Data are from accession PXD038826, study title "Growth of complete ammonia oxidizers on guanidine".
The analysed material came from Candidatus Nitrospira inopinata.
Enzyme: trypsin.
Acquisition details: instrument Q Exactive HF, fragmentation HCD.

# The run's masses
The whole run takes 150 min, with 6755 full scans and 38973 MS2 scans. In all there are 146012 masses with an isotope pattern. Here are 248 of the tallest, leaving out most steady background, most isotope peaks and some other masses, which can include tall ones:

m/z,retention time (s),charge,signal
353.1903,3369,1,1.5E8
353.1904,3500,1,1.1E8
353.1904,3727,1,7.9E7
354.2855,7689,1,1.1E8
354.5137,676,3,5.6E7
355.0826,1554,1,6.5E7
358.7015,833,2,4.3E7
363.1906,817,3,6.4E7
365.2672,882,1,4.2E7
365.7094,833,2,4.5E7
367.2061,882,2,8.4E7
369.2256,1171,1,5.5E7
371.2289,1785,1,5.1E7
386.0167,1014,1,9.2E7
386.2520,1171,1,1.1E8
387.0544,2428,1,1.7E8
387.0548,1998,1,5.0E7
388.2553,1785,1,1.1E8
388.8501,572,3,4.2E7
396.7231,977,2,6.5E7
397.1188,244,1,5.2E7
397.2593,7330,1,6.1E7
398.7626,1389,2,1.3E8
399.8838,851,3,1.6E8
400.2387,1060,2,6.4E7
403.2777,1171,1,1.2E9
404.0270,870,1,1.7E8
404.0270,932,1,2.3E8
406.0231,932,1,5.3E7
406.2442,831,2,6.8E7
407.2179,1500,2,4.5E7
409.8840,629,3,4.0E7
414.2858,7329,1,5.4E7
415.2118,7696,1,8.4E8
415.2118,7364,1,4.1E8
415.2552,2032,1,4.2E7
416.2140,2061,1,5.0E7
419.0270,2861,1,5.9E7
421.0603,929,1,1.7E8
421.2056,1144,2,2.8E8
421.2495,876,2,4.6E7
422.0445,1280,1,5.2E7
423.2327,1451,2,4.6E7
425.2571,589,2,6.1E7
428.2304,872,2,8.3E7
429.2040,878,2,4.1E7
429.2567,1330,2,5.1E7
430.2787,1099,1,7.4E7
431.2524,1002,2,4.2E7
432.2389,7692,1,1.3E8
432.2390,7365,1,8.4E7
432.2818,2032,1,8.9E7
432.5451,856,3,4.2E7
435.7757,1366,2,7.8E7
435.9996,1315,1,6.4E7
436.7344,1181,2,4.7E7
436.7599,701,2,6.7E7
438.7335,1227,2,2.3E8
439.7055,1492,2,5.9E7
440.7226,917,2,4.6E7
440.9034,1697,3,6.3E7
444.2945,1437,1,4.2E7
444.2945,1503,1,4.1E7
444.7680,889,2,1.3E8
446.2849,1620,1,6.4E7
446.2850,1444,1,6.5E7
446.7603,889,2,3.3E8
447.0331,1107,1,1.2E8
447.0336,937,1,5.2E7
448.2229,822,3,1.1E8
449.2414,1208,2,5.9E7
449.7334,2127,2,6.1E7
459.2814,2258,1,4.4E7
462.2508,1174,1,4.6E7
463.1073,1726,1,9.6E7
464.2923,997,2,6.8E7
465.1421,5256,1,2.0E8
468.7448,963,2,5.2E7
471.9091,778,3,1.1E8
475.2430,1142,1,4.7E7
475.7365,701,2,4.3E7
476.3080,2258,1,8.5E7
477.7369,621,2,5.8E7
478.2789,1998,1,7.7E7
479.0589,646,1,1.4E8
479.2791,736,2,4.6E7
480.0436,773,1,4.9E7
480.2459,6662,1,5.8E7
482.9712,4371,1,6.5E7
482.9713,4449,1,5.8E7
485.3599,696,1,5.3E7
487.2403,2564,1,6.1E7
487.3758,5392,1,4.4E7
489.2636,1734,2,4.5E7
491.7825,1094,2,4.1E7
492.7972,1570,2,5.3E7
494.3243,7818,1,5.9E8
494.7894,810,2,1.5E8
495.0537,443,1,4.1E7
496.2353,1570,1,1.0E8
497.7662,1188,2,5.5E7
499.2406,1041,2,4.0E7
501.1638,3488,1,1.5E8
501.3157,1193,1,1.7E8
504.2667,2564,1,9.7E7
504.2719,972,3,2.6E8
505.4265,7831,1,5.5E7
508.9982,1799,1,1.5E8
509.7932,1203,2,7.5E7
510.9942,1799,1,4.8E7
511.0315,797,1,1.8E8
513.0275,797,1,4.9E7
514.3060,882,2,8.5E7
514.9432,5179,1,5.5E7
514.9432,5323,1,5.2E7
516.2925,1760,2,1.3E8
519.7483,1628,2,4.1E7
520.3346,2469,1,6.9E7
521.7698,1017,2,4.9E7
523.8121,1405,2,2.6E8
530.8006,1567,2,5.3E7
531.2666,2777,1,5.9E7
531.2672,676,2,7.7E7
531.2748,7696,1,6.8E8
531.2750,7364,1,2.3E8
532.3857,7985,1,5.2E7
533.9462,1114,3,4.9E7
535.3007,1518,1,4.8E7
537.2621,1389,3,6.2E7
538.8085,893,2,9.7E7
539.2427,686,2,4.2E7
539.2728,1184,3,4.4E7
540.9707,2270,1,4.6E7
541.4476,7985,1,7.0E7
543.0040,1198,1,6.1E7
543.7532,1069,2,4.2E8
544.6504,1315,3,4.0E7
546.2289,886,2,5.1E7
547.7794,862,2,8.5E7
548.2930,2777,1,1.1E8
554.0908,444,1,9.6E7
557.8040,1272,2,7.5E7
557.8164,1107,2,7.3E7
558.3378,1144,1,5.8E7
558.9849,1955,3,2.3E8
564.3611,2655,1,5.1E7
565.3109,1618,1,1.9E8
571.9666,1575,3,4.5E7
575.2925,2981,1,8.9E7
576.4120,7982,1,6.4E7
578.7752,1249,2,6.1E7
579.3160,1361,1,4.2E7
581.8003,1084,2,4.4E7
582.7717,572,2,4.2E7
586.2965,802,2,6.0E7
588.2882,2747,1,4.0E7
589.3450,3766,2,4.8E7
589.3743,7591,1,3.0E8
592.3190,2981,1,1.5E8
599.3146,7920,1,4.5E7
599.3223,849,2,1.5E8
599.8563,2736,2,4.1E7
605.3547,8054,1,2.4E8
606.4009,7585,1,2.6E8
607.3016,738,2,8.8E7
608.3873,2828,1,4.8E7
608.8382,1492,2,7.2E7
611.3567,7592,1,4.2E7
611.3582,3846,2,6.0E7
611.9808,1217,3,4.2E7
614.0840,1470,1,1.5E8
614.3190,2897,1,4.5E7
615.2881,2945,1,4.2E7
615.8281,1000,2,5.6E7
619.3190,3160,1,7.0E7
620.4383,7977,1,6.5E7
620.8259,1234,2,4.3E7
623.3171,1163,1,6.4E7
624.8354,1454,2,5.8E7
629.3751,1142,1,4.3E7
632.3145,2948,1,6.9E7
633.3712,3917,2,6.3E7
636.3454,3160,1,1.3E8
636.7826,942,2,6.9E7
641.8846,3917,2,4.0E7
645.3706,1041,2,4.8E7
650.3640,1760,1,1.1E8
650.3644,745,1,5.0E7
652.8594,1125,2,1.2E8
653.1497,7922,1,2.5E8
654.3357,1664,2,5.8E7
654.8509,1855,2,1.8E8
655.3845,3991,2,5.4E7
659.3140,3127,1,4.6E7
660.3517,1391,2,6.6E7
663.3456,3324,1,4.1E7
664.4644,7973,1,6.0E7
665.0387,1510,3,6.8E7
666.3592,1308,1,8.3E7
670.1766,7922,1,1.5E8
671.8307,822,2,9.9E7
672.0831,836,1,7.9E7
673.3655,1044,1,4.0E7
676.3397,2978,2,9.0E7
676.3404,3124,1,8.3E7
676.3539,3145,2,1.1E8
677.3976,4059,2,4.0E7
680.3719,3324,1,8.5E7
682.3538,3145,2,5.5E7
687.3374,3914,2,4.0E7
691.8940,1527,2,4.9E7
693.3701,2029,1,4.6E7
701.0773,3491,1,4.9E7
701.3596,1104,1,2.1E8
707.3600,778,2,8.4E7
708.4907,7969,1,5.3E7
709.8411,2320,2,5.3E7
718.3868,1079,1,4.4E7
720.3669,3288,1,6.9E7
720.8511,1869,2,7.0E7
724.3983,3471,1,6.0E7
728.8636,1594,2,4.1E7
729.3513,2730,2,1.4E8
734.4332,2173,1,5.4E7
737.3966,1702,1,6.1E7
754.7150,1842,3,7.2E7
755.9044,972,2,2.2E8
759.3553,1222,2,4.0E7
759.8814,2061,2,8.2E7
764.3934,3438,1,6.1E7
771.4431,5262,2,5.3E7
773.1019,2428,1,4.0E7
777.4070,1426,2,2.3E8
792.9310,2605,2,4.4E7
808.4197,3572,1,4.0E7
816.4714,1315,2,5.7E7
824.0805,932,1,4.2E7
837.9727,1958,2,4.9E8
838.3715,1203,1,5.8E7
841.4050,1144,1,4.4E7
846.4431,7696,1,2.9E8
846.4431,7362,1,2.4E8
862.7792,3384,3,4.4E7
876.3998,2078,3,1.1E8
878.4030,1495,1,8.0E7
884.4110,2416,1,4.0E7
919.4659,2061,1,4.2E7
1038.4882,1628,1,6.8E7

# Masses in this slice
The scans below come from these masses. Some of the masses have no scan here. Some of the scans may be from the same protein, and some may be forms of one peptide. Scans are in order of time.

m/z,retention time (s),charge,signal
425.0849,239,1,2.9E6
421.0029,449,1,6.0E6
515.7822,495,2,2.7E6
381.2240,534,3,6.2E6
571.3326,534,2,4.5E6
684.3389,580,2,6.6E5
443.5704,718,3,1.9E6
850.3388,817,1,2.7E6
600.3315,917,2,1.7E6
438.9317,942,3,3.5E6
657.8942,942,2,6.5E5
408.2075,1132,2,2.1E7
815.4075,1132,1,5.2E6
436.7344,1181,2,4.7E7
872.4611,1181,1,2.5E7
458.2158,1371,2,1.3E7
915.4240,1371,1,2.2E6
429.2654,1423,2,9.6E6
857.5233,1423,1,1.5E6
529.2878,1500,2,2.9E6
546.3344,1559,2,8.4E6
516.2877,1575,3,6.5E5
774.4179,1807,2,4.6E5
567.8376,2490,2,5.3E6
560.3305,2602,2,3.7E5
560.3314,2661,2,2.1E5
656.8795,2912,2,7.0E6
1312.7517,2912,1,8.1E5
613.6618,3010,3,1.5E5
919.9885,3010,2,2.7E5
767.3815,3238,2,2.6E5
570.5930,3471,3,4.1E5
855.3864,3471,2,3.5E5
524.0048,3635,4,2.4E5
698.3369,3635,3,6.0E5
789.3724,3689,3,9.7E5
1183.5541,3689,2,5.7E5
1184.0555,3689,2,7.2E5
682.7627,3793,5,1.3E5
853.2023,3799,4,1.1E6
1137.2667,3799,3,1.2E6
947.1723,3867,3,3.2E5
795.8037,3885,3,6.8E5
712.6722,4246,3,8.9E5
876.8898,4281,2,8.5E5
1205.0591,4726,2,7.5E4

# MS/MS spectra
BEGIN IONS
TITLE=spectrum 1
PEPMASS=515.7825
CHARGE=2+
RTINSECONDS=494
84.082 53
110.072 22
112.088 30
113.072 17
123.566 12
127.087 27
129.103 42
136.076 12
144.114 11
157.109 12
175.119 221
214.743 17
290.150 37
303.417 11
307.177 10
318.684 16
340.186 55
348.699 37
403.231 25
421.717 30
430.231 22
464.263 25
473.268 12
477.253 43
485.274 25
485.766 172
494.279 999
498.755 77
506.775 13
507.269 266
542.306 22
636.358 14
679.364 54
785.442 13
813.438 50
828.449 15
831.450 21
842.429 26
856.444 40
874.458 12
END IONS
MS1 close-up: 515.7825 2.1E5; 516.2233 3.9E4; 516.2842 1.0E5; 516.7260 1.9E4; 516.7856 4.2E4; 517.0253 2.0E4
Suggested sequence: K[Carbamyl]YHRVER 0.80 or [Carbamyl]-KYHRVER 0.05
Too few site-determining ions to place the modification firmly.
Source protein: Heat shock protein, Hsp20 family (NITINOP_2324, A0A0S4KVD4, Candidatus Nitrospira)
Marked peaks, assuming the first:
175.119  y1
403.231  y3
348.699  y5(2+)
430.231  y6(2+)
856.444  b6
157.109  y1-18
542.306  y4-17
679.364  y5-17
340.186  y5-17(2+)
842.429  y6-17
421.717  y6-17(2+)
144.114  a1
307.177  a2
828.449  a6
506.775  parent-18(2+)
507.269  parent-17(2+)
110.072  immonium H
112.088  immonium R-17
136.076  immonium Y

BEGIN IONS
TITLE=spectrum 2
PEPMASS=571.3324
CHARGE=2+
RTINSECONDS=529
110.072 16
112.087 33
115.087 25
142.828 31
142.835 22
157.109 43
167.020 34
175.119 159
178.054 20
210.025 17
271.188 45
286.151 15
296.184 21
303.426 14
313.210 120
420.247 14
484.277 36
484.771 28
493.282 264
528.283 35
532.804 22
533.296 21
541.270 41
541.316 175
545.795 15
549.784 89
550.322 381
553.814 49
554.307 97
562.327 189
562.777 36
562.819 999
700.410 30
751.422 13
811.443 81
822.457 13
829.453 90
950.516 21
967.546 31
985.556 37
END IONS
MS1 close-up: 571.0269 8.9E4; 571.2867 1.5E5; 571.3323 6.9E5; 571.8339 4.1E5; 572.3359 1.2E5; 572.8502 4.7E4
Suggested sequence: RREAAIAAQR 0.99
Source protein: Putative Outer membrane efflux protein (NITINOP_0490, A0A0S4KQM6, Candidatus Nitrospira)
Marked peaks:
175.119  y1
700.410  y7
829.453  y8
985.556  y9
493.282  y9(2+)
313.210  b2
420.247  b8(2+)
967.546  b9
484.277  b9(2+)
157.109  y1-18
286.151  y2-17
541.316  y5-17
811.443  y8-18
484.771  y9-17(2+)
296.184  b2-17
751.422  b7-17
822.457  b8-17
950.516  b9-17
562.327  parent-18(2+)
562.819  parent-17(2+)
112.087  immonium R-17

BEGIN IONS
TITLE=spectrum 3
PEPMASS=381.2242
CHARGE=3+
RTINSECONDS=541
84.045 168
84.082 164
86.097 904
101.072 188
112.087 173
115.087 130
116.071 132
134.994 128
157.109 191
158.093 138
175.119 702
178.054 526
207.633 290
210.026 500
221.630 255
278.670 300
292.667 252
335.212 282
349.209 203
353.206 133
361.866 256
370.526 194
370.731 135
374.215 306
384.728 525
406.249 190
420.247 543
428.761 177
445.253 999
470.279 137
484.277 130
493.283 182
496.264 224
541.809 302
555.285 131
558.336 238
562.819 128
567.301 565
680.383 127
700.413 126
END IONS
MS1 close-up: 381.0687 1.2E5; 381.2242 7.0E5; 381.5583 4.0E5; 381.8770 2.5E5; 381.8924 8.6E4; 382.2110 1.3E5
Same neutral mass as scan 2, in a different charge state and at about the same time. Recurring here: that scan's b8(2+), b9(2+), y1, y7 and y9(2+).
Suggested sequence: RREAAIAAQR 0.99
Source protein: Putative Outer membrane efflux protein (NITINOP_0490, A0A0S4KQM6, Candidatus Nitrospira)
Marked peaks:
175.119  y1
374.215  y3
445.253  y4
558.336  y5
700.413  y7
493.283  y9(2+)
157.109  b2(2+)
221.630  b3(2+)
292.667  b5(2+)
349.209  b6(2+)
384.728  b7(2+)
420.247  b8(2+)
484.277  b9(2+)
158.093  y1-17
496.264  b4-17
567.301  b5-17
680.383  b6-17
84.045  immonium E-18
86.097  immonium L/I
101.072  immonium Q
112.087  immonium R-17

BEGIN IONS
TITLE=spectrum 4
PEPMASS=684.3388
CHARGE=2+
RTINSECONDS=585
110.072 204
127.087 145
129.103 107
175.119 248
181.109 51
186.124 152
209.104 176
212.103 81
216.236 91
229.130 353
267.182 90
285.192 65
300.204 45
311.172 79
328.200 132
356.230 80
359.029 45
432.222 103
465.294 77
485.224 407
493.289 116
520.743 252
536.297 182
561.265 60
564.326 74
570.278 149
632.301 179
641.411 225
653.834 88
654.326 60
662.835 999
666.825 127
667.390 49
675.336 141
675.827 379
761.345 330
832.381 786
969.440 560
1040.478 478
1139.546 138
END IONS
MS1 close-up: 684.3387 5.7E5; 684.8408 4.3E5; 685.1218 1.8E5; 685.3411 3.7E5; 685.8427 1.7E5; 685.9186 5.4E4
Suggested sequence: GK[Carbamyl]VAHAEAEQER 0.60 or [Carbamyl]-GKVAHAEAEQER 0.30
Too few site-determining ions to place the modification firmly.
Source protein: Putative Outer membrane efflux protein (NITINOP_0490, A0A0S4KQM6, Candidatus Nitrospira)
Marked peaks, assuming the first:
175.119  y1
432.222  y3
561.265  y4
632.301  y5
761.345  y6
832.381  y7
969.440  y8
485.224  y8(2+)
1040.478  y9
520.743  y9(2+)
1139.546  y10
570.278  y10(2+)
229.130  b2
328.200  b3
536.297  b5
212.103  b2-17
311.172  b3-17
300.204  a3
675.336  parent-18(2+)
675.827  parent-17(2+)
181.109  internal AH-28
209.104  internal AH
110.072  immonium H

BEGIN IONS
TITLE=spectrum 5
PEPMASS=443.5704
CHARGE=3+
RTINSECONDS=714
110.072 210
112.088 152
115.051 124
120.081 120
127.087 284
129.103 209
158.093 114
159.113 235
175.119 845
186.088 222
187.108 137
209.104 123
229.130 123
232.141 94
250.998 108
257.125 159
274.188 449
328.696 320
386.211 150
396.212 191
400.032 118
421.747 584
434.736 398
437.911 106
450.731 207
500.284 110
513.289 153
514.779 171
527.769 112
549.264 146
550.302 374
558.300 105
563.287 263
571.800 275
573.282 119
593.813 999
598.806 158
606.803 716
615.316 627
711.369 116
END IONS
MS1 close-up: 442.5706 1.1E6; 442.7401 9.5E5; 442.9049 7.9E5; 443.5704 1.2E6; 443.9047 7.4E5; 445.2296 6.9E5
Suggested sequence: [Carbamyl]-VSAKEDRPEVR 0.40 or VSAK[Carbamyl]EDRPEVR 0.25
Too few site-determining ions to place the modification firmly.
Source protein: Putative Outer membrane efflux protein (NITINOP_0490, A0A0S4KQM6, Candidatus Nitrospira), if the peptide is right
Marked peaks, assuming the first:
175.119  y1
274.188  y2
500.284  y4
328.696  y5(2+)
386.211  y6(2+)
450.731  y7(2+)
514.779  y8(2+)
550.302  y9(2+)
593.813  y10(2+)
396.212  y10(3+)
158.093  y1-17
112.088  immonium R-17

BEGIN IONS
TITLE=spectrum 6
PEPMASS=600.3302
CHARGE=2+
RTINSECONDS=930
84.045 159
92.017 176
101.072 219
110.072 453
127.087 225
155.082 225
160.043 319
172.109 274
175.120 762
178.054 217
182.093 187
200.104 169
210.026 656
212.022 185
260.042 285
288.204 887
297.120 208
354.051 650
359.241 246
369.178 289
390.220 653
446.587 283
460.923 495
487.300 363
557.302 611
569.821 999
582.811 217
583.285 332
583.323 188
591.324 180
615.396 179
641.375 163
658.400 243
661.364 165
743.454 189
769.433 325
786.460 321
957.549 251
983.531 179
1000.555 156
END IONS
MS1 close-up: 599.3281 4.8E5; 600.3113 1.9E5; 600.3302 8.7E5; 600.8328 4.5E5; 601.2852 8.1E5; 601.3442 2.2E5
Suggested sequence: QADVQK[Carbamyl]QALR 0.90
Source protein: Putative Outer membrane efflux protein (NITINOP_0490, A0A0S4KQM6, Candidatus Nitrospira)
Marked peaks:
175.120  y1
288.204  y2
359.241  y3
487.300  y4
658.400  y5
786.460  y6
1000.555  y8
200.104  b2
641.375  y5-17
769.433  y6-17
983.531  y8-17
182.093  b2-18
297.120  b3-18
101.072  a1
172.109  a2
591.324  parent-18(2+)
84.045  immonium Q-17

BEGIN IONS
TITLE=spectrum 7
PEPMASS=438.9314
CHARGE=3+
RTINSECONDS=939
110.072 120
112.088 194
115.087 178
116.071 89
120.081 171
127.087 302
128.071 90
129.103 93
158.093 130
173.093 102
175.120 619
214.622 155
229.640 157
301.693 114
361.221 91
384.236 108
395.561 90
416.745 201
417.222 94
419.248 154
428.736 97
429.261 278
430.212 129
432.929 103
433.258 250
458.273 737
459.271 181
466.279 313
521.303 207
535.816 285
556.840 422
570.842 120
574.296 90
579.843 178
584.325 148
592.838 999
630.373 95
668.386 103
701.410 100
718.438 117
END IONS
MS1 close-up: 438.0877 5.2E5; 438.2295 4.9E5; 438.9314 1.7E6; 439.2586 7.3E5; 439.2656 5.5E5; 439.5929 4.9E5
Suggested sequence: LNRVFARPSVR 0.99
Source protein: Heat shock protein, Hsp20 family (NITINOP_2324, A0A0S4KVD4, Candidatus Nitrospira)
Marked peaks:
175.120  y1
361.221  y3
458.273  y4
229.640  y4(2+)
416.745  y7(2+)
466.279  y8(2+)
384.236  b3
630.373  b5
701.410  b6
429.261  b7(2+)
521.303  b9(2+)
570.842  b10(2+)
158.093  y1-17
668.386  y6-17
535.816  y9-17(2+)
592.838  y10-17(2+)
432.929  parent-18(3+)
433.258  parent-17(3+)
112.088  immonium R-17
120.081  immonium F

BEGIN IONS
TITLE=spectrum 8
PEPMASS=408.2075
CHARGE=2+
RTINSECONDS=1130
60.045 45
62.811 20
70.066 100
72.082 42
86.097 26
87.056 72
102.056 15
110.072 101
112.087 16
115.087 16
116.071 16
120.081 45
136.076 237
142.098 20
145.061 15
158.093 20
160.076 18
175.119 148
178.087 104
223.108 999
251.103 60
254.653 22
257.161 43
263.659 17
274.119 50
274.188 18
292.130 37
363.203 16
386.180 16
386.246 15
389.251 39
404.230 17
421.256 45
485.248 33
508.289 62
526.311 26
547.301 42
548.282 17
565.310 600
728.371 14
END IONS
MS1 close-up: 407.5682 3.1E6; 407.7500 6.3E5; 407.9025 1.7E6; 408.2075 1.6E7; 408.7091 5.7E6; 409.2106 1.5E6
Suggested sequence: SYGSFVR 0.99
Source protein: Heat shock protein, Hsp20 family (NITINOP_2324, A0A0S4KVD4, Candidatus Nitrospira)
Marked peaks:
175.119  y1
274.188  y2
421.256  y3
508.289  y4
565.310  y5
728.371  y6
251.103  b2
158.093  y1-17
257.161  y2-17
404.230  y3-17
547.301  y5-18
548.282  y5-17
60.045  a1
223.108  a2
145.061  internal GS
274.119  internal GSF-18
292.130  internal GSF
72.082  immonium V
112.087  immonium R-17
120.081  immonium F
136.076  immonium Y

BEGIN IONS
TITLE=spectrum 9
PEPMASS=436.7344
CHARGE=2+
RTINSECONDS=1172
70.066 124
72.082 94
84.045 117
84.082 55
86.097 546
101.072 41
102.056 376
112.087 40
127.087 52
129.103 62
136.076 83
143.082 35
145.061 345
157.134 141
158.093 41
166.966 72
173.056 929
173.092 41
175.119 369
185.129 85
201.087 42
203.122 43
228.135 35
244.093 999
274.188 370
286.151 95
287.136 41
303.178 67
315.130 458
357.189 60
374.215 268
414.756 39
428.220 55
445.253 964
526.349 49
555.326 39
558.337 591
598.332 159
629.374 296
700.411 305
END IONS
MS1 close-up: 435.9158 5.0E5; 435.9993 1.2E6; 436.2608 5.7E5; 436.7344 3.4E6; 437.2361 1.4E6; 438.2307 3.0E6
Relative to scan 3, this peptide measures about 269.20 Da lighter. Recurring here: that scan's y1, y3, y4, y5 and y7.
Suggested sequence: [Carbamyl]-EAAIAAQR 0.90
Source protein: Putative Outer membrane efflux protein (NITINOP_0490, A0A0S4KQM6, Candidatus Nitrospira)
Marked peaks:
175.119  y1
303.178  y2
374.215  y3
445.253  y4
558.337  y5
629.374  y6
700.411  y7
173.056  b1
244.093  b2
315.130  b3
158.093  y1-17
286.151  y2-17
357.189  y3-17
145.061  a1
287.136  a3
143.082  internal AA
157.134  internal AI-28
185.129  internal AI
84.045  immonium E-18
86.097  immonium L/I
101.072  immonium Q
102.056  immonium E
112.087  immonium R-17

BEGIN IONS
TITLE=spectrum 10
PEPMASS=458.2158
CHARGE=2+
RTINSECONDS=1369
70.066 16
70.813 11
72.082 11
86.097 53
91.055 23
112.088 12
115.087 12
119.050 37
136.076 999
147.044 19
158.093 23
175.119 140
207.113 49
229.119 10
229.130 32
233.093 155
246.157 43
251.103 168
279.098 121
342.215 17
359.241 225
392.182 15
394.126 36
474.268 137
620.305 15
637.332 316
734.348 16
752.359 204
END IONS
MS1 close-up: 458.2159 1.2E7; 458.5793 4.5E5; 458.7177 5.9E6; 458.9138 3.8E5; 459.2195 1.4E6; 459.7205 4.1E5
Suggested sequence: YDYDLAR 0.99
Source protein: Putative Outer membrane efflux protein (NITINOP_0490, A0A0S4KQM6, Candidatus Nitrospira)
Marked peaks:
175.119  y1
246.157  y2
359.241  y3
474.268  y4
637.332  y5
752.359  y6
279.098  b2
158.093  y1-17
229.130  y2-17
342.215  y3-17
620.305  y5-17
734.348  y6-18
251.103  a2
229.119  internal DL
392.182  internal YDL
394.126  internal DYD
86.097  immonium L/I
112.088  immonium R-17
136.076  immonium Y

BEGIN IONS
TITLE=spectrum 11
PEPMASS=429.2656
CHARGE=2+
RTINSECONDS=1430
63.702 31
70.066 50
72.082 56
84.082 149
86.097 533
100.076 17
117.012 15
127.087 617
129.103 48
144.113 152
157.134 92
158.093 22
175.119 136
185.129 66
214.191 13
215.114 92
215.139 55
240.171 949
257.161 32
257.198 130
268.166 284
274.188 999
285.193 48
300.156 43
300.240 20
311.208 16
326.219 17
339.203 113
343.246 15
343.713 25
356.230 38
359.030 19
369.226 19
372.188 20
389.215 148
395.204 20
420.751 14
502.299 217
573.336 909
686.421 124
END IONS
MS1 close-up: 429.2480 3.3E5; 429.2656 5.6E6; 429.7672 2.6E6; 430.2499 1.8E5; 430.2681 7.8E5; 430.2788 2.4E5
Suggested sequence: K[Carbamyl]LAIDVR 0.85
Source protein: Putative Outer membrane efflux protein (NITINOP_0490, A0A0S4KQM6, Candidatus Nitrospira)
Marked peaks:
175.119  y1
274.188  y2
389.215  y3
502.299  y4
573.336  y5
686.421  y6
343.713  y6(2+)
285.193  b2
356.230  b3
158.093  y1-17
257.161  y2-17
372.188  y3-17
268.166  b2-17
339.203  b3-17
144.113  a1
257.198  a2
420.751  parent-17(2+)
157.134  internal LA-28
185.129  internal LA
300.156  internal AID
72.082  immonium V
86.097  immonium L/I

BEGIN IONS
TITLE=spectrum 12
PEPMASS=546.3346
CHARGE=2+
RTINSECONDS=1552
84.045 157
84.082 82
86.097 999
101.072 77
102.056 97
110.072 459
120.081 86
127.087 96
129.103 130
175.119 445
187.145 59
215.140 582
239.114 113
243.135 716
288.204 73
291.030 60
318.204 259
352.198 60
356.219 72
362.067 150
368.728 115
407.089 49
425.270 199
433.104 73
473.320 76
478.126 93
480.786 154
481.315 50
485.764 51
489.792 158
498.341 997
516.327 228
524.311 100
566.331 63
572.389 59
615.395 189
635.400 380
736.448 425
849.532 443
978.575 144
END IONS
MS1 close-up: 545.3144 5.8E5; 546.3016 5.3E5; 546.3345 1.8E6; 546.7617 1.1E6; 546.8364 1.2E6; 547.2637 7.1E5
Suggested sequence: IELTHPLIR 0.50 or IELTHPLLR 0.50
Mass alone cannot separate the I and L versions.
Source protein: Putative Outer membrane efflux protein (NITINOP_0490, A0A0S4KQM6, Candidatus Nitrospira)
Marked peaks, assuming the first:
175.119  y1
288.204  y2
498.341  y4
635.400  y5
318.204  y5(2+)
736.448  y6
368.728  y6(2+)
849.532  y7
425.270  y7(2+)
978.575  y8
489.792  y8(2+)
243.135  b2
356.219  b3
481.315  y4-17
480.786  y8-18(2+)
215.140  a2
239.114  internal TH
352.198  internal LTH
84.045  immonium E-18
86.097  immonium L/I
102.056  immonium E
110.072  immonium H

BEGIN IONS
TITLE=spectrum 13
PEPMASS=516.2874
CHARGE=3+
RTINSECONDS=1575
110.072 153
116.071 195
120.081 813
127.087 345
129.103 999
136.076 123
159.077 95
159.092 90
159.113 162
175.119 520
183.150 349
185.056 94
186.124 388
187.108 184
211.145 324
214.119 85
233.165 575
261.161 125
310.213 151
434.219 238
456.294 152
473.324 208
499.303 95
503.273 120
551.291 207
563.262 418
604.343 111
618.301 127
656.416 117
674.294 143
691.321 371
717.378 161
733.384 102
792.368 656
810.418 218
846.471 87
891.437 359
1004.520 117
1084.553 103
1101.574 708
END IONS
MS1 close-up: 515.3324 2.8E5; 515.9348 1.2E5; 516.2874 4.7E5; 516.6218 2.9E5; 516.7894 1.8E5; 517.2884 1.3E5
Suggested sequence: LFGKPIVTQEQMR 0.99
Source protein: Hypoxanthine phosphoribosyltransferase (hpt, A0A0S4KVQ1, Candidatus Nitrospira)
Marked peaks:
175.119  y1
434.219  y3
563.262  y4
691.321  y5
792.368  y6
891.437  y7
1004.520  y8
1101.574  y9
551.291  y9(2+)
717.378  y12(2+)
261.161  b2
656.416  b6
674.294  y5-17
1084.553  y9-17
233.165  a2
183.150  internal PI-28
186.124  internal GK
211.145  internal PI
310.213  internal PIV
120.081  immonium F

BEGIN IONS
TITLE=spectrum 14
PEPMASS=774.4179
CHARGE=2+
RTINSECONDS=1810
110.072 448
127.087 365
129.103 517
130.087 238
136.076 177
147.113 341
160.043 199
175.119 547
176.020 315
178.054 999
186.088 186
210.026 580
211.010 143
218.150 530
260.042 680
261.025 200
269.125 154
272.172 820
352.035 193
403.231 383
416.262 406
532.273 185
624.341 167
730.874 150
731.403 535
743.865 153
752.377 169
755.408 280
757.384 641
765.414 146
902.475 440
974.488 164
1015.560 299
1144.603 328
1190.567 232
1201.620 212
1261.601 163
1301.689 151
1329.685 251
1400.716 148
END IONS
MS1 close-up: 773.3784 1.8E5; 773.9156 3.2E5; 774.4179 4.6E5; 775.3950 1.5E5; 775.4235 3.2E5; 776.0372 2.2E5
Suggested sequence: VAEDRLAFIEGQAK picked at isotope +1 0.99
Source protein: Putative Outer membrane efflux protein (NITINOP_0490, A0A0S4KQM6, Candidatus Nitrospira)
Marked peaks:
147.113  y1
218.150  y2
403.231  y4
532.273  y5
624.341  y11(2+)
755.408  b7
902.475  b8
1015.560  b9
1144.603  b10
1201.620  b11
1329.685  b12
1400.716  b13
129.103  y1-18
130.087  y1-17
1301.689  a12

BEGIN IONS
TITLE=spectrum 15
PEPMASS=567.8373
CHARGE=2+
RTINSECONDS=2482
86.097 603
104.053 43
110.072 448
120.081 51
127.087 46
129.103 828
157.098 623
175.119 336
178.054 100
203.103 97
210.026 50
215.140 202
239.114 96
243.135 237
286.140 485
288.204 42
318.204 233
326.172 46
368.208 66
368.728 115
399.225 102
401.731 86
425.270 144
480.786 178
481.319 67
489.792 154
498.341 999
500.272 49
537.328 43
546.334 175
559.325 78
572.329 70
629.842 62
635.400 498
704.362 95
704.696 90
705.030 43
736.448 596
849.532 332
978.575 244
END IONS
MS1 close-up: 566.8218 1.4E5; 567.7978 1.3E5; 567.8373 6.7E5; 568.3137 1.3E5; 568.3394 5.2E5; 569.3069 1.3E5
Suggested sequence: [Carbamyl]-IELTHPLIR 0.60 or [Carbamyl]-IELTHPLLR 0.30
Mass alone cannot separate the I and L versions.
Source protein: Putative Outer membrane efflux protein (NITINOP_0490, A0A0S4KQM6, Candidatus Nitrospira)
Marked peaks, assuming the first:
175.119  y1
288.204  y2
498.341  y4
635.400  y5
318.204  y5(2+)
736.448  y6
368.728  y6(2+)
849.532  y7
425.270  y7(2+)
978.575  y8
489.792  y8(2+)
157.098  b1
286.140  b2
399.225  b3
500.272  b4
481.319  y4-17
129.103  a1
559.325  parent-17(2+)
215.140  internal LT
239.114  internal TH
243.135  internal EL
86.097  immonium L/I
110.072  immonium H

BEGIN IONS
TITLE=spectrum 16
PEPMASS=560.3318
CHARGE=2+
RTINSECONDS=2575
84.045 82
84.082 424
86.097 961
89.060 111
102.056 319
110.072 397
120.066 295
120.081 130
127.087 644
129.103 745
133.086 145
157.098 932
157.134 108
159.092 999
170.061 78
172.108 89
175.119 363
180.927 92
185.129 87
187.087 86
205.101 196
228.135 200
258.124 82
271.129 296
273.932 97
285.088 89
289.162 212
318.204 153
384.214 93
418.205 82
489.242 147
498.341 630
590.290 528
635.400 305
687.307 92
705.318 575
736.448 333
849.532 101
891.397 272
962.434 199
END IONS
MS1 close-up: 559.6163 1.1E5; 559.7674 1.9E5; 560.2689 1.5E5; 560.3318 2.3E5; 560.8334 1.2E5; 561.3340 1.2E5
Suggested sequence: [Formyl]-IELTHPLIR 0.60 or [Formyl]-IELTHPLLR 0.30
Mass alone cannot separate the I and L versions.
Source protein: Putative Outer membrane efflux protein (NITINOP_0490, A0A0S4KQM6, Candidatus Nitrospira)
Marked peaks, assuming the first:
175.119  y1
498.341  y4
635.400  y5
318.204  y5(2+)
736.448  y6
849.532  y7
271.129  b2
384.214  b3
84.045  immonium E-18
86.097  immonium L/I
102.056  immonium E
110.072  immonium H

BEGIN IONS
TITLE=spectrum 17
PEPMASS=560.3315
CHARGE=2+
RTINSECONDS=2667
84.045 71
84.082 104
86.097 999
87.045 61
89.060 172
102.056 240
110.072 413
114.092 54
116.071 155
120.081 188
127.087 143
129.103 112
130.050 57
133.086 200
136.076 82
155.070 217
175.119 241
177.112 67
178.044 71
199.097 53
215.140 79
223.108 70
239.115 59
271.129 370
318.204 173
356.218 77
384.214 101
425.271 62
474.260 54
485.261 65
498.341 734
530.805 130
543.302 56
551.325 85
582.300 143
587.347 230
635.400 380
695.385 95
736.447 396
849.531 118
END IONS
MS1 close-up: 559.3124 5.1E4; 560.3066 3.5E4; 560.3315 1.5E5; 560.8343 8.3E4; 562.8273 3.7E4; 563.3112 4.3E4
Suggested sequence: [Formyl]-IELTHPLIR 0.60 or [Formyl]-IELTHPLLR 0.30
Mass alone cannot separate the I and L versions.
Source protein: Putative Outer membrane efflux protein (NITINOP_0490, A0A0S4KQM6, Candidatus Nitrospira)
Marked peaks, assuming the first:
175.119  y1
498.341  y4
635.400  y5
318.204  y5(2+)
736.447  y6
849.531  y7
425.271  y7(2+)
271.129  b2
384.214  b3
485.261  b4
114.092  a1
356.218  a3
551.325  parent-18(2+)
215.140  internal LT
239.115  internal TH
84.045  immonium E-18
86.097  immonium L/I
102.056  immonium E
110.072  immonium H

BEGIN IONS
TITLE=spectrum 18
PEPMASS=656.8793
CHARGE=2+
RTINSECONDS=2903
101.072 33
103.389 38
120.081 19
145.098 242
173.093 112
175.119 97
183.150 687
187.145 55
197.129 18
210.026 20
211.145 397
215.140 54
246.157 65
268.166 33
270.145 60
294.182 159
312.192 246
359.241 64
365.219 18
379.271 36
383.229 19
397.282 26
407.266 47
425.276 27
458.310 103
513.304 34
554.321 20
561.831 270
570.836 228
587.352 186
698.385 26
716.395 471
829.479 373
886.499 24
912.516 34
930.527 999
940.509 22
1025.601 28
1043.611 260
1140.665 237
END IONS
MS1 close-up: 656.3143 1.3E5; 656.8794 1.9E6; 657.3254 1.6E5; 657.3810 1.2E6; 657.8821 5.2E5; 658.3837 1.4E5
Suggested sequence: TAPLTIEEVLAR 0.99
Source protein: Putative Outer membrane efflux protein (NITINOP_0490, A0A0S4KQM6, Candidatus Nitrospira)
Marked peaks:
175.119  y1
246.157  y2
359.241  y3
458.310  y4
587.352  y5
716.395  y6
829.479  y7
930.527  y8
1043.611  y9
1140.665  y10
570.836  y10(2+)
173.093  b2
270.145  b3
383.229  b4
698.385  y6-18
912.516  y8-18
1025.601  y9-18
513.304  y9-18(2+)
561.831  y10-18(2+)
365.219  b4-18
145.098  a2
183.150  internal PL-28
187.145  internal LT-28
197.129  internal LT-18
211.145  internal PL
215.140  internal LT
294.182  internal PLT-18
312.192  internal PLT
425.276  internal PLTI
554.321  internal PLTIE

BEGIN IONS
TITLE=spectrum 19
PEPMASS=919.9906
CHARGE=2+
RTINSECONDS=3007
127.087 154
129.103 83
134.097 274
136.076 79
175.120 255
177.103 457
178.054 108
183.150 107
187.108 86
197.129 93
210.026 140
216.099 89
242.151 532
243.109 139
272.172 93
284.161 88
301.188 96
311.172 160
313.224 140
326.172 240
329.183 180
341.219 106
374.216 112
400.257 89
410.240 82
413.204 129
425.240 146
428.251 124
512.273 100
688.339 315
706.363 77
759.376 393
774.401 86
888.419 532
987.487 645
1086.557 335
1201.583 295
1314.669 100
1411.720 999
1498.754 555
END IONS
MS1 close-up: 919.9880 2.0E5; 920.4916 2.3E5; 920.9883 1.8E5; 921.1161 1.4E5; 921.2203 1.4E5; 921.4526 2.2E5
Suggested sequence: AGLVSPLDVVEAGQEAQR 0.99
Source protein: Putative Outer membrane efflux protein (NITINOP_0490, A0A0S4KQM6, Candidatus Nitrospira)
Marked peaks:
175.120  y1
374.216  y3
688.339  y6
759.376  y7
888.419  y8
987.487  y9
1086.557  y10
1201.583  y11
1314.669  y12
1411.720  y13
706.363  y13(2+)
1498.754  y14
242.151  b3
341.219  b4
428.251  b5
410.240  b5-18
313.224  a4
400.257  a5
187.108  internal VS
284.161  internal VSP
326.172  internal PLD
413.204  internal SPLD
425.240  internal PLDV

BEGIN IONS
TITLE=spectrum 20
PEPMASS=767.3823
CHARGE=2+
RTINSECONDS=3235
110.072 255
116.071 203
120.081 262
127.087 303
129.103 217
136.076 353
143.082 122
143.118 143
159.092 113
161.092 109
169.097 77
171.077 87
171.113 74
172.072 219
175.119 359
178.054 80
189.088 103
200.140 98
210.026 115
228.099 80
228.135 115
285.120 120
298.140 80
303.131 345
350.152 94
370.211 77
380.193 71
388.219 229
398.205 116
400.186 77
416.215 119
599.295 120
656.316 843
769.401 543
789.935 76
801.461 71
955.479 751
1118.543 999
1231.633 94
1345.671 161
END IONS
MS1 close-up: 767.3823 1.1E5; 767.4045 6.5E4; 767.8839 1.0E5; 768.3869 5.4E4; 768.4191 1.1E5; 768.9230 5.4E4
Suggested sequence: STGGIYWIGGFGYR 0.99
Source protein: Putative Outer membrane efflux protein (NITINOP_0490, A0A0S4KQM6, Candidatus Nitrospira)
Marked peaks:
175.119  y1
599.295  y5
656.316  y6
769.401  y7
955.479  y8
1118.543  y9
1231.633  y10
1345.671  y12
189.088  b2
303.131  b4
416.215  b5
171.077  b2-18
228.099  b3-18
285.120  b4-18
398.205  b5-18
161.092  a2
388.219  a5
143.118  internal GI-28
171.113  internal GI
228.135  internal GGI
350.152  internal YW
120.081  immonium F
136.076  immonium Y
159.092  immonium W

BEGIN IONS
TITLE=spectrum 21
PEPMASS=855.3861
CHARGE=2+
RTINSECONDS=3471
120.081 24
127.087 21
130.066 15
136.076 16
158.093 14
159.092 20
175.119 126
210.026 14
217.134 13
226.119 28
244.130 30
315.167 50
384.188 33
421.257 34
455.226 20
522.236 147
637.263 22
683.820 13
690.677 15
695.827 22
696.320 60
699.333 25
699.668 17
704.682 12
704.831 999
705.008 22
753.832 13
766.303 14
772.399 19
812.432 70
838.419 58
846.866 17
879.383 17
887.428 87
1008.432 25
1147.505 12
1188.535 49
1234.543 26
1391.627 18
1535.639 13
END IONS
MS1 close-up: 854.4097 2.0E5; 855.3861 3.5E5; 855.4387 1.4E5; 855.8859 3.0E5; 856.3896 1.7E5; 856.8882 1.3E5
Suggested sequence: WDPFRELEDMSER 0.99
Source protein: Heat shock protein, Hsp20 family (NITINOP_2324, A0A0S4KVD4, Candidatus Nitrospira)
Marked peaks:
175.119  y1
522.236  y4
637.263  y5
766.303  y6
879.383  y7
1008.432  y8
704.831  y11(2+)
1188.535  b9
1535.639  b12
158.093  y1-17
1147.505  y9-17
1391.627  y11-17
695.827  y11-18(2+)
696.320  y11-17(2+)
753.832  y12-17(2+)
846.866  parent-17(2+)
772.399  internal PFRELE
120.081  immonium F
159.092  immonium W

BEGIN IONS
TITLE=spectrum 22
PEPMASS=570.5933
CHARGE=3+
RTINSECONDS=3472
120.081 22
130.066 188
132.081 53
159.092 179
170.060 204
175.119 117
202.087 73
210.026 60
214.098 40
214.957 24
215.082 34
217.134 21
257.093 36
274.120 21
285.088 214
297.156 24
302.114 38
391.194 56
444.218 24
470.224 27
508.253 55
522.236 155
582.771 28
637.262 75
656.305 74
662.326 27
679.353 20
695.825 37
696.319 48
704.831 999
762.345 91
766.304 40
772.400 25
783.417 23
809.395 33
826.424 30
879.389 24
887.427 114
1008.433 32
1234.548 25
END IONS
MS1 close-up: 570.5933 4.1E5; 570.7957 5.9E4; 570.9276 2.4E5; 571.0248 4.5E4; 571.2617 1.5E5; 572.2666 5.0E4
The same neutral mass as scan 21, in a different charge state and at about the same time. Shared peaks include that scan's y1, y4, y5, y6, y7, y8 and y11(2+).
Suggested sequence: WDPFRELEDMSER 0.99
Source protein: Heat shock protein, Hsp20 family (NITINOP_2324, A0A0S4KVD4, Candidatus Nitrospira)
Marked peaks:
175.119  y1
391.194  y3
522.236  y4
637.262  y5
766.304  y6
879.389  y7
1008.433  y8
582.771  y9(2+)
656.305  y10(2+)
704.831  y11(2+)
470.224  y11(3+)
762.345  y12(2+)
302.114  b2
695.825  y11-18(2+)
696.319  y11-17(2+)
274.120  a2
772.400  internal PFRELE
120.081  immonium F
159.092  immonium W

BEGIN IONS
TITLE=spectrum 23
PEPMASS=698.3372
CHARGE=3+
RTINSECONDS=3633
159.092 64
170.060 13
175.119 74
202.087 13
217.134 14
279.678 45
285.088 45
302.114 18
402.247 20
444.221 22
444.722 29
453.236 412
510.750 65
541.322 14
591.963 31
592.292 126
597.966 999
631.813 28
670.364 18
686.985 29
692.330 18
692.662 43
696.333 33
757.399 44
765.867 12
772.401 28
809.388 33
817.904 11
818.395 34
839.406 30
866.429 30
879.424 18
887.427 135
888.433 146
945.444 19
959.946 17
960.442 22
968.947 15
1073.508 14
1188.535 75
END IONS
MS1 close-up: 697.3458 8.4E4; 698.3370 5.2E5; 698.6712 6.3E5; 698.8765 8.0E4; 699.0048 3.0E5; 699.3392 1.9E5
Relative to scan 22, the neutral mass is about 383.23 Da heavier. The peaks in common include scan 22's b2 and y1. Moved by the same mass, divided by the ion's charge: scan 22's y11(3+) to 597.966 (y14(3+) here).
Suggested sequence: WDPFRELEDMSERLNR 0.99
Source protein: Heat shock protein, Hsp20 family (NITINOP_2324, A0A0S4KVD4, Candidatus Nitrospira)
Marked peaks:
175.119  y1
402.247  y3
279.678  y4(2+)
453.236  y7(2+)
510.750  y8(2+)
631.813  y10(2+)
696.333  y11(2+)
597.966  y14(3+)
302.114  b2
1073.508  b8
1188.535  b9
959.946  b15(2+)
541.322  y4-17
670.364  y5-17
757.399  y6-17
888.433  y7-17
444.722  y7-17(2+)
765.867  y12-17(2+)
839.406  y13-17(2+)
945.444  y15-17(2+)
692.330  parent-18(3+)
692.662  parent-17(3+)
772.401  internal PFRELE
159.092  immonium W
960.442  b15(2+)+i

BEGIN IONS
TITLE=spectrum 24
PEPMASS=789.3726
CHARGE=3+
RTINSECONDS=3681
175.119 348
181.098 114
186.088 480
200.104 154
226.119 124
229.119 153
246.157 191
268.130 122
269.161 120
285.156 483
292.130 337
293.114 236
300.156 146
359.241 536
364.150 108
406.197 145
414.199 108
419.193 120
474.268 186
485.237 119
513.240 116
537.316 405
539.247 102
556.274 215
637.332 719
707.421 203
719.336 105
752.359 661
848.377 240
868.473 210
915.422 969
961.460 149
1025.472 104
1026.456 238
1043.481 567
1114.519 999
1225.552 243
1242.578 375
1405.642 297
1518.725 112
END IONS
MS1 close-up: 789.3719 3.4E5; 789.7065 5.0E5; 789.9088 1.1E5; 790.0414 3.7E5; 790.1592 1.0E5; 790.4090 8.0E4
Against scan 10, the neutral mass is about 1450.68 Da heavier. Shared peaks include that scan's y1, y2, y3, y4, y5 and y6.
Suggested sequence: NAVEAAYELYQAQYDYDLAR 0.99
Source protein: Putative Outer membrane efflux protein (NITINOP_0490, A0A0S4KQM6, Candidatus Nitrospira)
Marked peaks:
175.119  y1
246.157  y2
359.241  y3
474.268  y4
637.332  y5
752.359  y6
915.422  y7
1043.481  y8
1114.519  y9
1242.578  y10
1405.642  y11
1518.725  y12
186.088  b2
285.156  b3
414.199  b4
485.237  b5
556.274  b6
719.336  b7
848.377  b8
961.460  b9
1025.472  y8-18
1026.456  y8-17
513.240  y8-18(2+)
1225.552  y10-17
268.130  b3-17
539.247  b6-17
200.104  internal QA
229.119  internal VE
292.130  internal YQ
293.114  internal YE
300.156  internal AVE
364.150  internal AYE
406.197  internal YEL

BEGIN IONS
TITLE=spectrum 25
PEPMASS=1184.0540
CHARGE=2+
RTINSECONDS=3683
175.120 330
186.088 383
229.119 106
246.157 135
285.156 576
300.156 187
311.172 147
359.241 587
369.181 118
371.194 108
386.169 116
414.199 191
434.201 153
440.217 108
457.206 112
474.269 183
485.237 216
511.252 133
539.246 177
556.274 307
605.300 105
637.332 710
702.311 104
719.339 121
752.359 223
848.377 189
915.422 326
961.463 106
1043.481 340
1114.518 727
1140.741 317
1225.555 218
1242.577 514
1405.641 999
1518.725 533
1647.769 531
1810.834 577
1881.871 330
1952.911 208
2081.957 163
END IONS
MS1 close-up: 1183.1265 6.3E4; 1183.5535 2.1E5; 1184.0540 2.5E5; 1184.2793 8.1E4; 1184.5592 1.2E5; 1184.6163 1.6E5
Suggested sequence: NAVEAAYELYQAQYDYDLAR picked at isotope +1 0.99
Source protein: Putative Outer membrane efflux protein (NITINOP_0490, A0A0S4KQM6, Candidatus Nitrospira)
Marked peaks:
175.120  y1
246.157  y2
359.241  y3
474.269  y4
637.332  y5
752.359  y6
915.422  y7
1043.481  y8
1114.518  y9
1242.577  y10
1405.641  y11
1518.725  y12
1647.769  y13
1810.834  y14
1881.871  y15
1952.911  y16
2081.957  y17
186.088  b2
285.156  b3
414.199  b4
485.237  b5
556.274  b6
719.339  b7
848.377  b8
961.463  b9
1225.555  y10-17
539.246  b6-17
702.311  b7-17
229.119  internal VE
300.156  internal AVE
371.194  internal AVEA

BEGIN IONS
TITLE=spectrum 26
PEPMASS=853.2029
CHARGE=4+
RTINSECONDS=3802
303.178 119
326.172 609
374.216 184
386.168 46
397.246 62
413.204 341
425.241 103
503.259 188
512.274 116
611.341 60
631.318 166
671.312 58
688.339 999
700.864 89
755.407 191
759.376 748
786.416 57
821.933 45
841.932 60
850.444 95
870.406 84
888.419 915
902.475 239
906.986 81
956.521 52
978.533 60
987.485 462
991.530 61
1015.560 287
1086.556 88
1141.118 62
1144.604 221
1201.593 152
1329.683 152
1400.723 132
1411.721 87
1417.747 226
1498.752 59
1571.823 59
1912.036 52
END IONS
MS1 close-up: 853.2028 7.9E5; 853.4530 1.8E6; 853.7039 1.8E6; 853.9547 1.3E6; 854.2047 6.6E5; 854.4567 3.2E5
Against scan 19, the neutral mass is about 1570.82 Da heavier. Shared peaks include scan 19's y6, y7, y8, y9, y10, y11, y13 and y14. Shifted by that mass: that scan's b4 to 1912.036 (b18 here).
Suggested sequence: VAEDRLAFIEGQAK[Carbamyl]AGLVSPLDVVEAGQEAQR 0.90
Source protein: Putative Outer membrane efflux protein (NITINOP_0490, A0A0S4KQM6, Candidatus Nitrospira)
Marked peaks:
303.178  y2
374.216  y3
503.259  y4
631.318  y5
688.339  y6
759.376  y7
888.419  y8
987.485  y9
1086.556  y10
1201.593  y11
1411.721  y13
1498.752  y14
755.407  b7
902.475  b8
1015.560  b9
1144.604  b10
1329.683  b12
1400.723  b13
700.864  b13(2+)
1571.823  b14
786.416  b14(2+)
821.933  b15(2+)
850.444  b16(2+)
906.986  b17(2+)
1912.036  b18
956.521  b18(2+)
671.312  y6-17
870.406  y8-18
841.932  b16-17(2+)
991.530  b19-17(2+)
326.172  internal PLD
386.168  internal EGQA
397.246  internal LVSP
413.204  internal SPLD
425.241  internal PLDV

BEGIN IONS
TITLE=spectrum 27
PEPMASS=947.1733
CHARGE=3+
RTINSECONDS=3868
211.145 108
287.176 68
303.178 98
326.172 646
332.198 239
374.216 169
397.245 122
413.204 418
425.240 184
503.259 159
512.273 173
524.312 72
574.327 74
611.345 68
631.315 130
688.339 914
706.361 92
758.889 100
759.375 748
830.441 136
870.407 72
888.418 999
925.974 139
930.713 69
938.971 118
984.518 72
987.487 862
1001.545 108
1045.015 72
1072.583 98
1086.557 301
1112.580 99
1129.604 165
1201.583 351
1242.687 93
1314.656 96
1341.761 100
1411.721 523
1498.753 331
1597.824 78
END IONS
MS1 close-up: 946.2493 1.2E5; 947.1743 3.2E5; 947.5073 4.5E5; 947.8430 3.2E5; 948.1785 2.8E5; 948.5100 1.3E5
Against scan 26, this peptide measures about 570.28 Da lighter. The peaks in common include scan 26's y6, y7, y8, y9, y10, y11, y13 and y14. Moved by the same mass: that scan's b8 to 332.198 (b3 here), b10 to 574.327 (b5 here), b13 to 830.441 (b8 here), b14 to 1001.545 (b9 here), b18 to 1341.761 (b13 here).
Suggested sequence: LAFIEGQAK[Carbamyl]AGLVSPLDVVEAGQEAQR 0.90
Source protein: Putative Outer membrane efflux protein (NITINOP_0490, A0A0S4KQM6, Candidatus Nitrospira)
Marked peaks:
303.178  y2
374.216  y3
503.259  y4
631.315  y5
688.339  y6
759.375  y7
888.418  y8
987.487  y9
1086.557  y10
1201.583  y11
1314.656  y12
1411.721  y13
706.361  y13(2+)
1498.753  y14
1597.824  y15
332.198  b3
574.327  b5
830.441  b8
1001.545  b9
1072.583  b10
1129.604  b11
1242.687  b12
1341.761  b13
870.407  y8-18
984.518  b9-17
1112.580  b11-17
211.145  internal PL
326.172  internal PLD
397.245  internal LVSP
413.204  internal SPLD
425.240  internal PLDV
524.312  internal PLDVV

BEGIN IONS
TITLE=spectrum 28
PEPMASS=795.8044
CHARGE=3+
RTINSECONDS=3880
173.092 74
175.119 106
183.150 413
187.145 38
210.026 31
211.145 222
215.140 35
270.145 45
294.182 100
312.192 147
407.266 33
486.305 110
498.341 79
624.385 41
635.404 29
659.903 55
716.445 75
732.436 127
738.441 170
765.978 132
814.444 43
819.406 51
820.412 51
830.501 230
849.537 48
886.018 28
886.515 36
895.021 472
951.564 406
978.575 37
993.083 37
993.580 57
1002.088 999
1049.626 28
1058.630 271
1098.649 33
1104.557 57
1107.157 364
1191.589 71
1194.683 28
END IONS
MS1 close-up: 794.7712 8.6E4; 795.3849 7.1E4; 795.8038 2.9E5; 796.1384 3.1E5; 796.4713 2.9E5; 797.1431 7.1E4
Suggested sequence: TAPLTIEEVLARIELTHPLIR 0.50 or TAPLTIEEVLARIELTHPLLR 0.50
Mass alone cannot separate the I and L versions.
Source protein: Putative Outer membrane efflux protein (NITINOP_0490, A0A0S4KQM6, Candidatus Nitrospira)
Marked peaks, assuming the first:
175.119  y1
498.341  y4
635.404  y5
849.537  y7
978.575  y8
624.385  y10(2+)
659.903  y11(2+)
716.445  y12(2+)
765.978  y13(2+)
830.501  y14(2+)
895.021  y15(2+)
951.564  y16(2+)
1002.088  y17(2+)
1058.630  y18(2+)
1107.157  y19(2+)
738.441  y19(3+)
173.092  b2
270.145  b3
886.018  y15-18(2+)
886.515  y15-17(2+)
993.083  y17-18(2+)
993.580  y17-17(2+)
1049.626  y18-18(2+)
1098.649  y19-17(2+)
183.150  internal PL-28
187.145  internal LT-28
211.145  internal PL
215.140  internal LT
294.182  internal PLT-18
312.192  internal PLT

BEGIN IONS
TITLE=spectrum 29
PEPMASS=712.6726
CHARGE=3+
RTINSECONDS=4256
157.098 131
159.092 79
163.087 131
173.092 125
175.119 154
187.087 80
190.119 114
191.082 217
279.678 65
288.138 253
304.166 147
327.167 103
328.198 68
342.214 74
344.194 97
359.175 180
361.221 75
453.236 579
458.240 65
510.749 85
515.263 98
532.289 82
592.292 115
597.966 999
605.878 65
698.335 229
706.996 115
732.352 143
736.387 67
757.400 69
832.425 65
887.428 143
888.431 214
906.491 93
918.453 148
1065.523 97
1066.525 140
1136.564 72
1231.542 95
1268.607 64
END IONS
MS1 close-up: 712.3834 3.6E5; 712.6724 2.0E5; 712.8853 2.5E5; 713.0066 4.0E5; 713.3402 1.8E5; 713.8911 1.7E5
Suggested sequence: no reliable match

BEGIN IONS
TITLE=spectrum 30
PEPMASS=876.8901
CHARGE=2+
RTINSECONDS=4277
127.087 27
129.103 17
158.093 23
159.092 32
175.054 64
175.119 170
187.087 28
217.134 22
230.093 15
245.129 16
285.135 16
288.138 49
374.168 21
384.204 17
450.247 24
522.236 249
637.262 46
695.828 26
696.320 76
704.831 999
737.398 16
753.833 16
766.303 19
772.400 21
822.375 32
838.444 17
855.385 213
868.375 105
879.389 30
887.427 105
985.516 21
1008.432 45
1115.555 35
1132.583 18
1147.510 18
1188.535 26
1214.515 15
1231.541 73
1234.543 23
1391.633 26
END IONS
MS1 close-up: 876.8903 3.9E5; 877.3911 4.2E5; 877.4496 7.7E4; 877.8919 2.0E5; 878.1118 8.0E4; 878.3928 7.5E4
Relative to scan 22, this peptide measures about 43.01 Da heavier. Recurring here: scan 22's y1, y4, y5, y6, y7, y8 and y11(2+).
Suggested sequence: [Carbamyl]-WDPFRELEDMSER 0.90
Source protein: Heat shock protein, Hsp20 family (NITINOP_2324, A0A0S4KVD4, Candidatus Nitrospira)
Marked peaks:
175.119  y1
522.236  y4
637.262  y5
766.303  y6
879.389  y7
1008.432  y8
704.831  y11(2+)
230.093  b1
1231.541  b9
158.093  y1-17
374.168  y3-17
1147.510  y9-17
1391.633  y11-17
695.828  y11-18(2+)
696.320  y11-17(2+)
753.833  y12-17(2+)
1214.515  b9-17
868.375  parent-17(2+)
217.134  internal PF-28
245.129  internal PF
772.400  internal PFRELE
159.092  immonium W

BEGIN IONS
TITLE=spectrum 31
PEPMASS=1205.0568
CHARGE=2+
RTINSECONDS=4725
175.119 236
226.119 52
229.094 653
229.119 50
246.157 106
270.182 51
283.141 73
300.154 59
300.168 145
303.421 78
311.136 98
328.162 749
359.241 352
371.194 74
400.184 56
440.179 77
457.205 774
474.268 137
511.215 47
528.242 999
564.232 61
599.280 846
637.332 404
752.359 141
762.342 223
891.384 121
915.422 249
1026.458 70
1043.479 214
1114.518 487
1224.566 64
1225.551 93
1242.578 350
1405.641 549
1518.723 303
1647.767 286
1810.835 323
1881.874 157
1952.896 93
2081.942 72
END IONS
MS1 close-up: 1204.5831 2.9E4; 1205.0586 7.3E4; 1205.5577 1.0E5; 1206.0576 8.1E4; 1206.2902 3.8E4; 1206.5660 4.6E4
Against scan 24, this peptide measures about 43.00 Da heavier. The peaks in common include that scan's y5, y6, y7, y8, y9, y10, y11 and y12. Shifted by that mass: that scan's b2 to 229.094, b3 to 328.162, b4 to 457.205, b5 to 528.242, b6 to 599.280.
Suggested sequence: [Carbamyl]-NAVEAAYELYQAQYDYDLAR 0.85
Source protein: Putative Outer membrane efflux protein (NITINOP_0490, A0A0S4KQM6, Candidatus Nitrospira)
Marked peaks:
175.119  y1
246.157  y2
359.241  y3
474.268  y4
637.332  y5
752.359  y6
915.422  y7
1043.479  y8
1114.518  y9
1242.578  y10
1405.641  y11
1518.723  y12
1647.767  y13
1810.835  y14
1881.874  y15
1952.896  y16
2081.942  y17
229.094  b2
328.162  b3
457.205  b4
528.242  b5
599.280  b6
762.342  b7
891.384  b8
1026.458  y8-17
1224.566  y10-18
1225.551  y10-17
311.136  b3-17
440.179  b4-17
511.215  b5-17
300.168  a3
229.119  internal VE
300.154  internal AVE
371.194  internal AVEA

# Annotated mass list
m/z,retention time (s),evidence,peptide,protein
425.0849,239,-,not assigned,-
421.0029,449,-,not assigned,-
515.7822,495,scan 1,K[Carbamyl]YHRVER (site uncertain),"Heat shock protein, Hsp20 family (A0A0S4KVD4)"
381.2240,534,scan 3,RREAAIAAQR,Putative Outer membrane efflux protein (A0A0S4KQM6)
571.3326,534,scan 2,RREAAIAAQR,Putative Outer membrane efflux protein (A0A0S4KQM6)
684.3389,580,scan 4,GK[Carbamyl]VAHAEAEQER (site uncertain),Putative Outer membrane efflux protein (A0A0S4KQM6)
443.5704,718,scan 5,[Carbamyl]-VSAKEDRPEVR (only a guess),"Putative Outer membrane efflux protein (A0A0S4KQM6), if the peptide is right"
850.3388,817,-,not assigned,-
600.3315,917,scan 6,QADVQK[Carbamyl]QALR,Putative Outer membrane efflux protein (A0A0S4KQM6)
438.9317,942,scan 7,LNRVFARPSVR,"Heat shock protein, Hsp20 family (A0A0S4KVD4)"
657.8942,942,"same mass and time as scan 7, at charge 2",LNRVFARPSVR,"Heat shock protein, Hsp20 family (A0A0S4KVD4)"
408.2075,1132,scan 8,SYGSFVR,"Heat shock protein, Hsp20 family (A0A0S4KVD4)"
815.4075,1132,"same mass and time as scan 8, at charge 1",SYGSFVR,"Heat shock protein, Hsp20 family (A0A0S4KVD4)"
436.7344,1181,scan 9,[Carbamyl]-EAAIAAQR,Putative Outer membrane efflux protein (A0A0S4KQM6)
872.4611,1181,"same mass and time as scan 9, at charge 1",[Carbamyl]-EAAIAAQR,Putative Outer membrane efflux protein (A0A0S4KQM6)
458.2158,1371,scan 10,YDYDLAR,Putative Outer membrane efflux protein (A0A0S4KQM6)
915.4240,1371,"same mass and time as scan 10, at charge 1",YDYDLAR,Putative Outer membrane efflux protein (A0A0S4KQM6)
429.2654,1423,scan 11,K[Carbamyl]LAIDVR,Putative Outer membrane efflux protein (A0A0S4KQM6)
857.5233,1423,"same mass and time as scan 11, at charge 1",K[Carbamyl]LAIDVR,Putative Outer membrane efflux protein (A0A0S4KQM6)
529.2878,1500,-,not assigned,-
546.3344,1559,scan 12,IELTHPLIR (I or L uncertain),Putative Outer membrane efflux protein (A0A0S4KQM6)
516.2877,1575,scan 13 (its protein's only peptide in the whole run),LFGKPIVTQEQMR,hpt (rests on one peptide)
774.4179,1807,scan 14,VAEDRLAFIEGQAK picked at isotope +1,Putative Outer membrane efflux protein (A0A0S4KQM6)
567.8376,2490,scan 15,[Carbamyl]-IELTHPLIR (I or L uncertain),Putative Outer membrane efflux protein (A0A0S4KQM6)
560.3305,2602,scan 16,[Formyl]-IELTHPLIR (I or L uncertain),Putative Outer membrane efflux protein (A0A0S4KQM6)
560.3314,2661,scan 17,[Formyl]-IELTHPLIR (I or L uncertain),Putative Outer membrane efflux protein (A0A0S4KQM6)
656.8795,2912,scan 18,TAPLTIEEVLAR,Putative Outer membrane efflux protein (A0A0S4KQM6)
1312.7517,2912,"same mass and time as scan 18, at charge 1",TAPLTIEEVLAR,Putative Outer membrane efflux protein (A0A0S4KQM6)
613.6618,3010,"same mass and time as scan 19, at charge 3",AGLVSPLDVVEAGQEAQR,Putative Outer membrane efflux protein (A0A0S4KQM6)
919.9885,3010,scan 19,AGLVSPLDVVEAGQEAQR,Putative Outer membrane efflux protein (A0A0S4KQM6)
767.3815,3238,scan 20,STGGIYWIGGFGYR,Putative Outer membrane efflux protein (A0A0S4KQM6)
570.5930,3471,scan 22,WDPFRELEDMSER,"Heat shock protein, Hsp20 family (A0A0S4KVD4)"
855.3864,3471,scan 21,WDPFRELEDMSER,"Heat shock protein, Hsp20 family (A0A0S4KVD4)"
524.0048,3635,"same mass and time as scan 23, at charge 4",WDPFRELEDMSERLNR,"Heat shock protein, Hsp20 family (A0A0S4KVD4)"
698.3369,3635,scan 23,WDPFRELEDMSERLNR,"Heat shock protein, Hsp20 family (A0A0S4KVD4)"
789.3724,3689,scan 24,NAVEAAYELYQAQYDYDLAR,Putative Outer membrane efflux protein (A0A0S4KQM6)
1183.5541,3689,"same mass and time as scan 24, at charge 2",NAVEAAYELYQAQYDYDLAR,Putative Outer membrane efflux protein (A0A0S4KQM6)
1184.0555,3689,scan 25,NAVEAAYELYQAQYDYDLAR picked at isotope +1,Putative Outer membrane efflux protein (A0A0S4KQM6)
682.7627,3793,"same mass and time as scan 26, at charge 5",VAEDRLAFIEGQAK[Carbamyl]AGLVSPLDVVEAGQEAQR,Putative Outer membrane efflux protein (A0A0S4KQM6)
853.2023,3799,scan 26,VAEDRLAFIEGQAK[Carbamyl]AGLVSPLDVVEAGQEAQR,Putative Outer membrane efflux protein (A0A0S4KQM6)
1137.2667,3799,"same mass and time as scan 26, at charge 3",VAEDRLAFIEGQAK[Carbamyl]AGLVSPLDVVEAGQEAQR,Putative Outer membrane efflux protein (A0A0S4KQM6)
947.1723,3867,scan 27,LAFIEGQAK[Carbamyl]AGLVSPLDVVEAGQEAQR,Putative Outer membrane efflux protein (A0A0S4KQM6)
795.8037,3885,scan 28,TAPLTIEEVLARIELTHPLIR (I or L uncertain),Putative Outer membrane efflux protein (A0A0S4KQM6)
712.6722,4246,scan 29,not assigned,-
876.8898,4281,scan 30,[Carbamyl]-WDPFRELEDMSER,"Heat shock protein, Hsp20 family (A0A0S4KVD4)"
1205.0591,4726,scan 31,[Carbamyl]-NAVEAAYELYQAQYDYDLAR,Putative Outer membrane efflux protein (A0A0S4KQM6)

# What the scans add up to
- Scans 1, 7, 8, 21, 22, 23 and 30: 5 peptides of Heat shock protein, Hsp20 family (NITINOP_2324, A0A0S4KVD4, Candidatus Nitrospira). These scans cover residues 6-29 and 94-107 of its 149 residues.
- Scans 2, 3, 4, 6, 9, 10, 11, 12, 14, 15, 16, 17, 18, 19, 20, 24, 25, 26, 27, 28 and 31: 15 peptides of Putative Outer membrane efflux protein (NITINOP_0490, A0A0S4KQM6, Candidatus Nitrospira). These scans cover residues 37-57, 227-278, 336-342, 366-379, 395-406 and 473-492 of its 532 residues. Scan 5 may belong here too.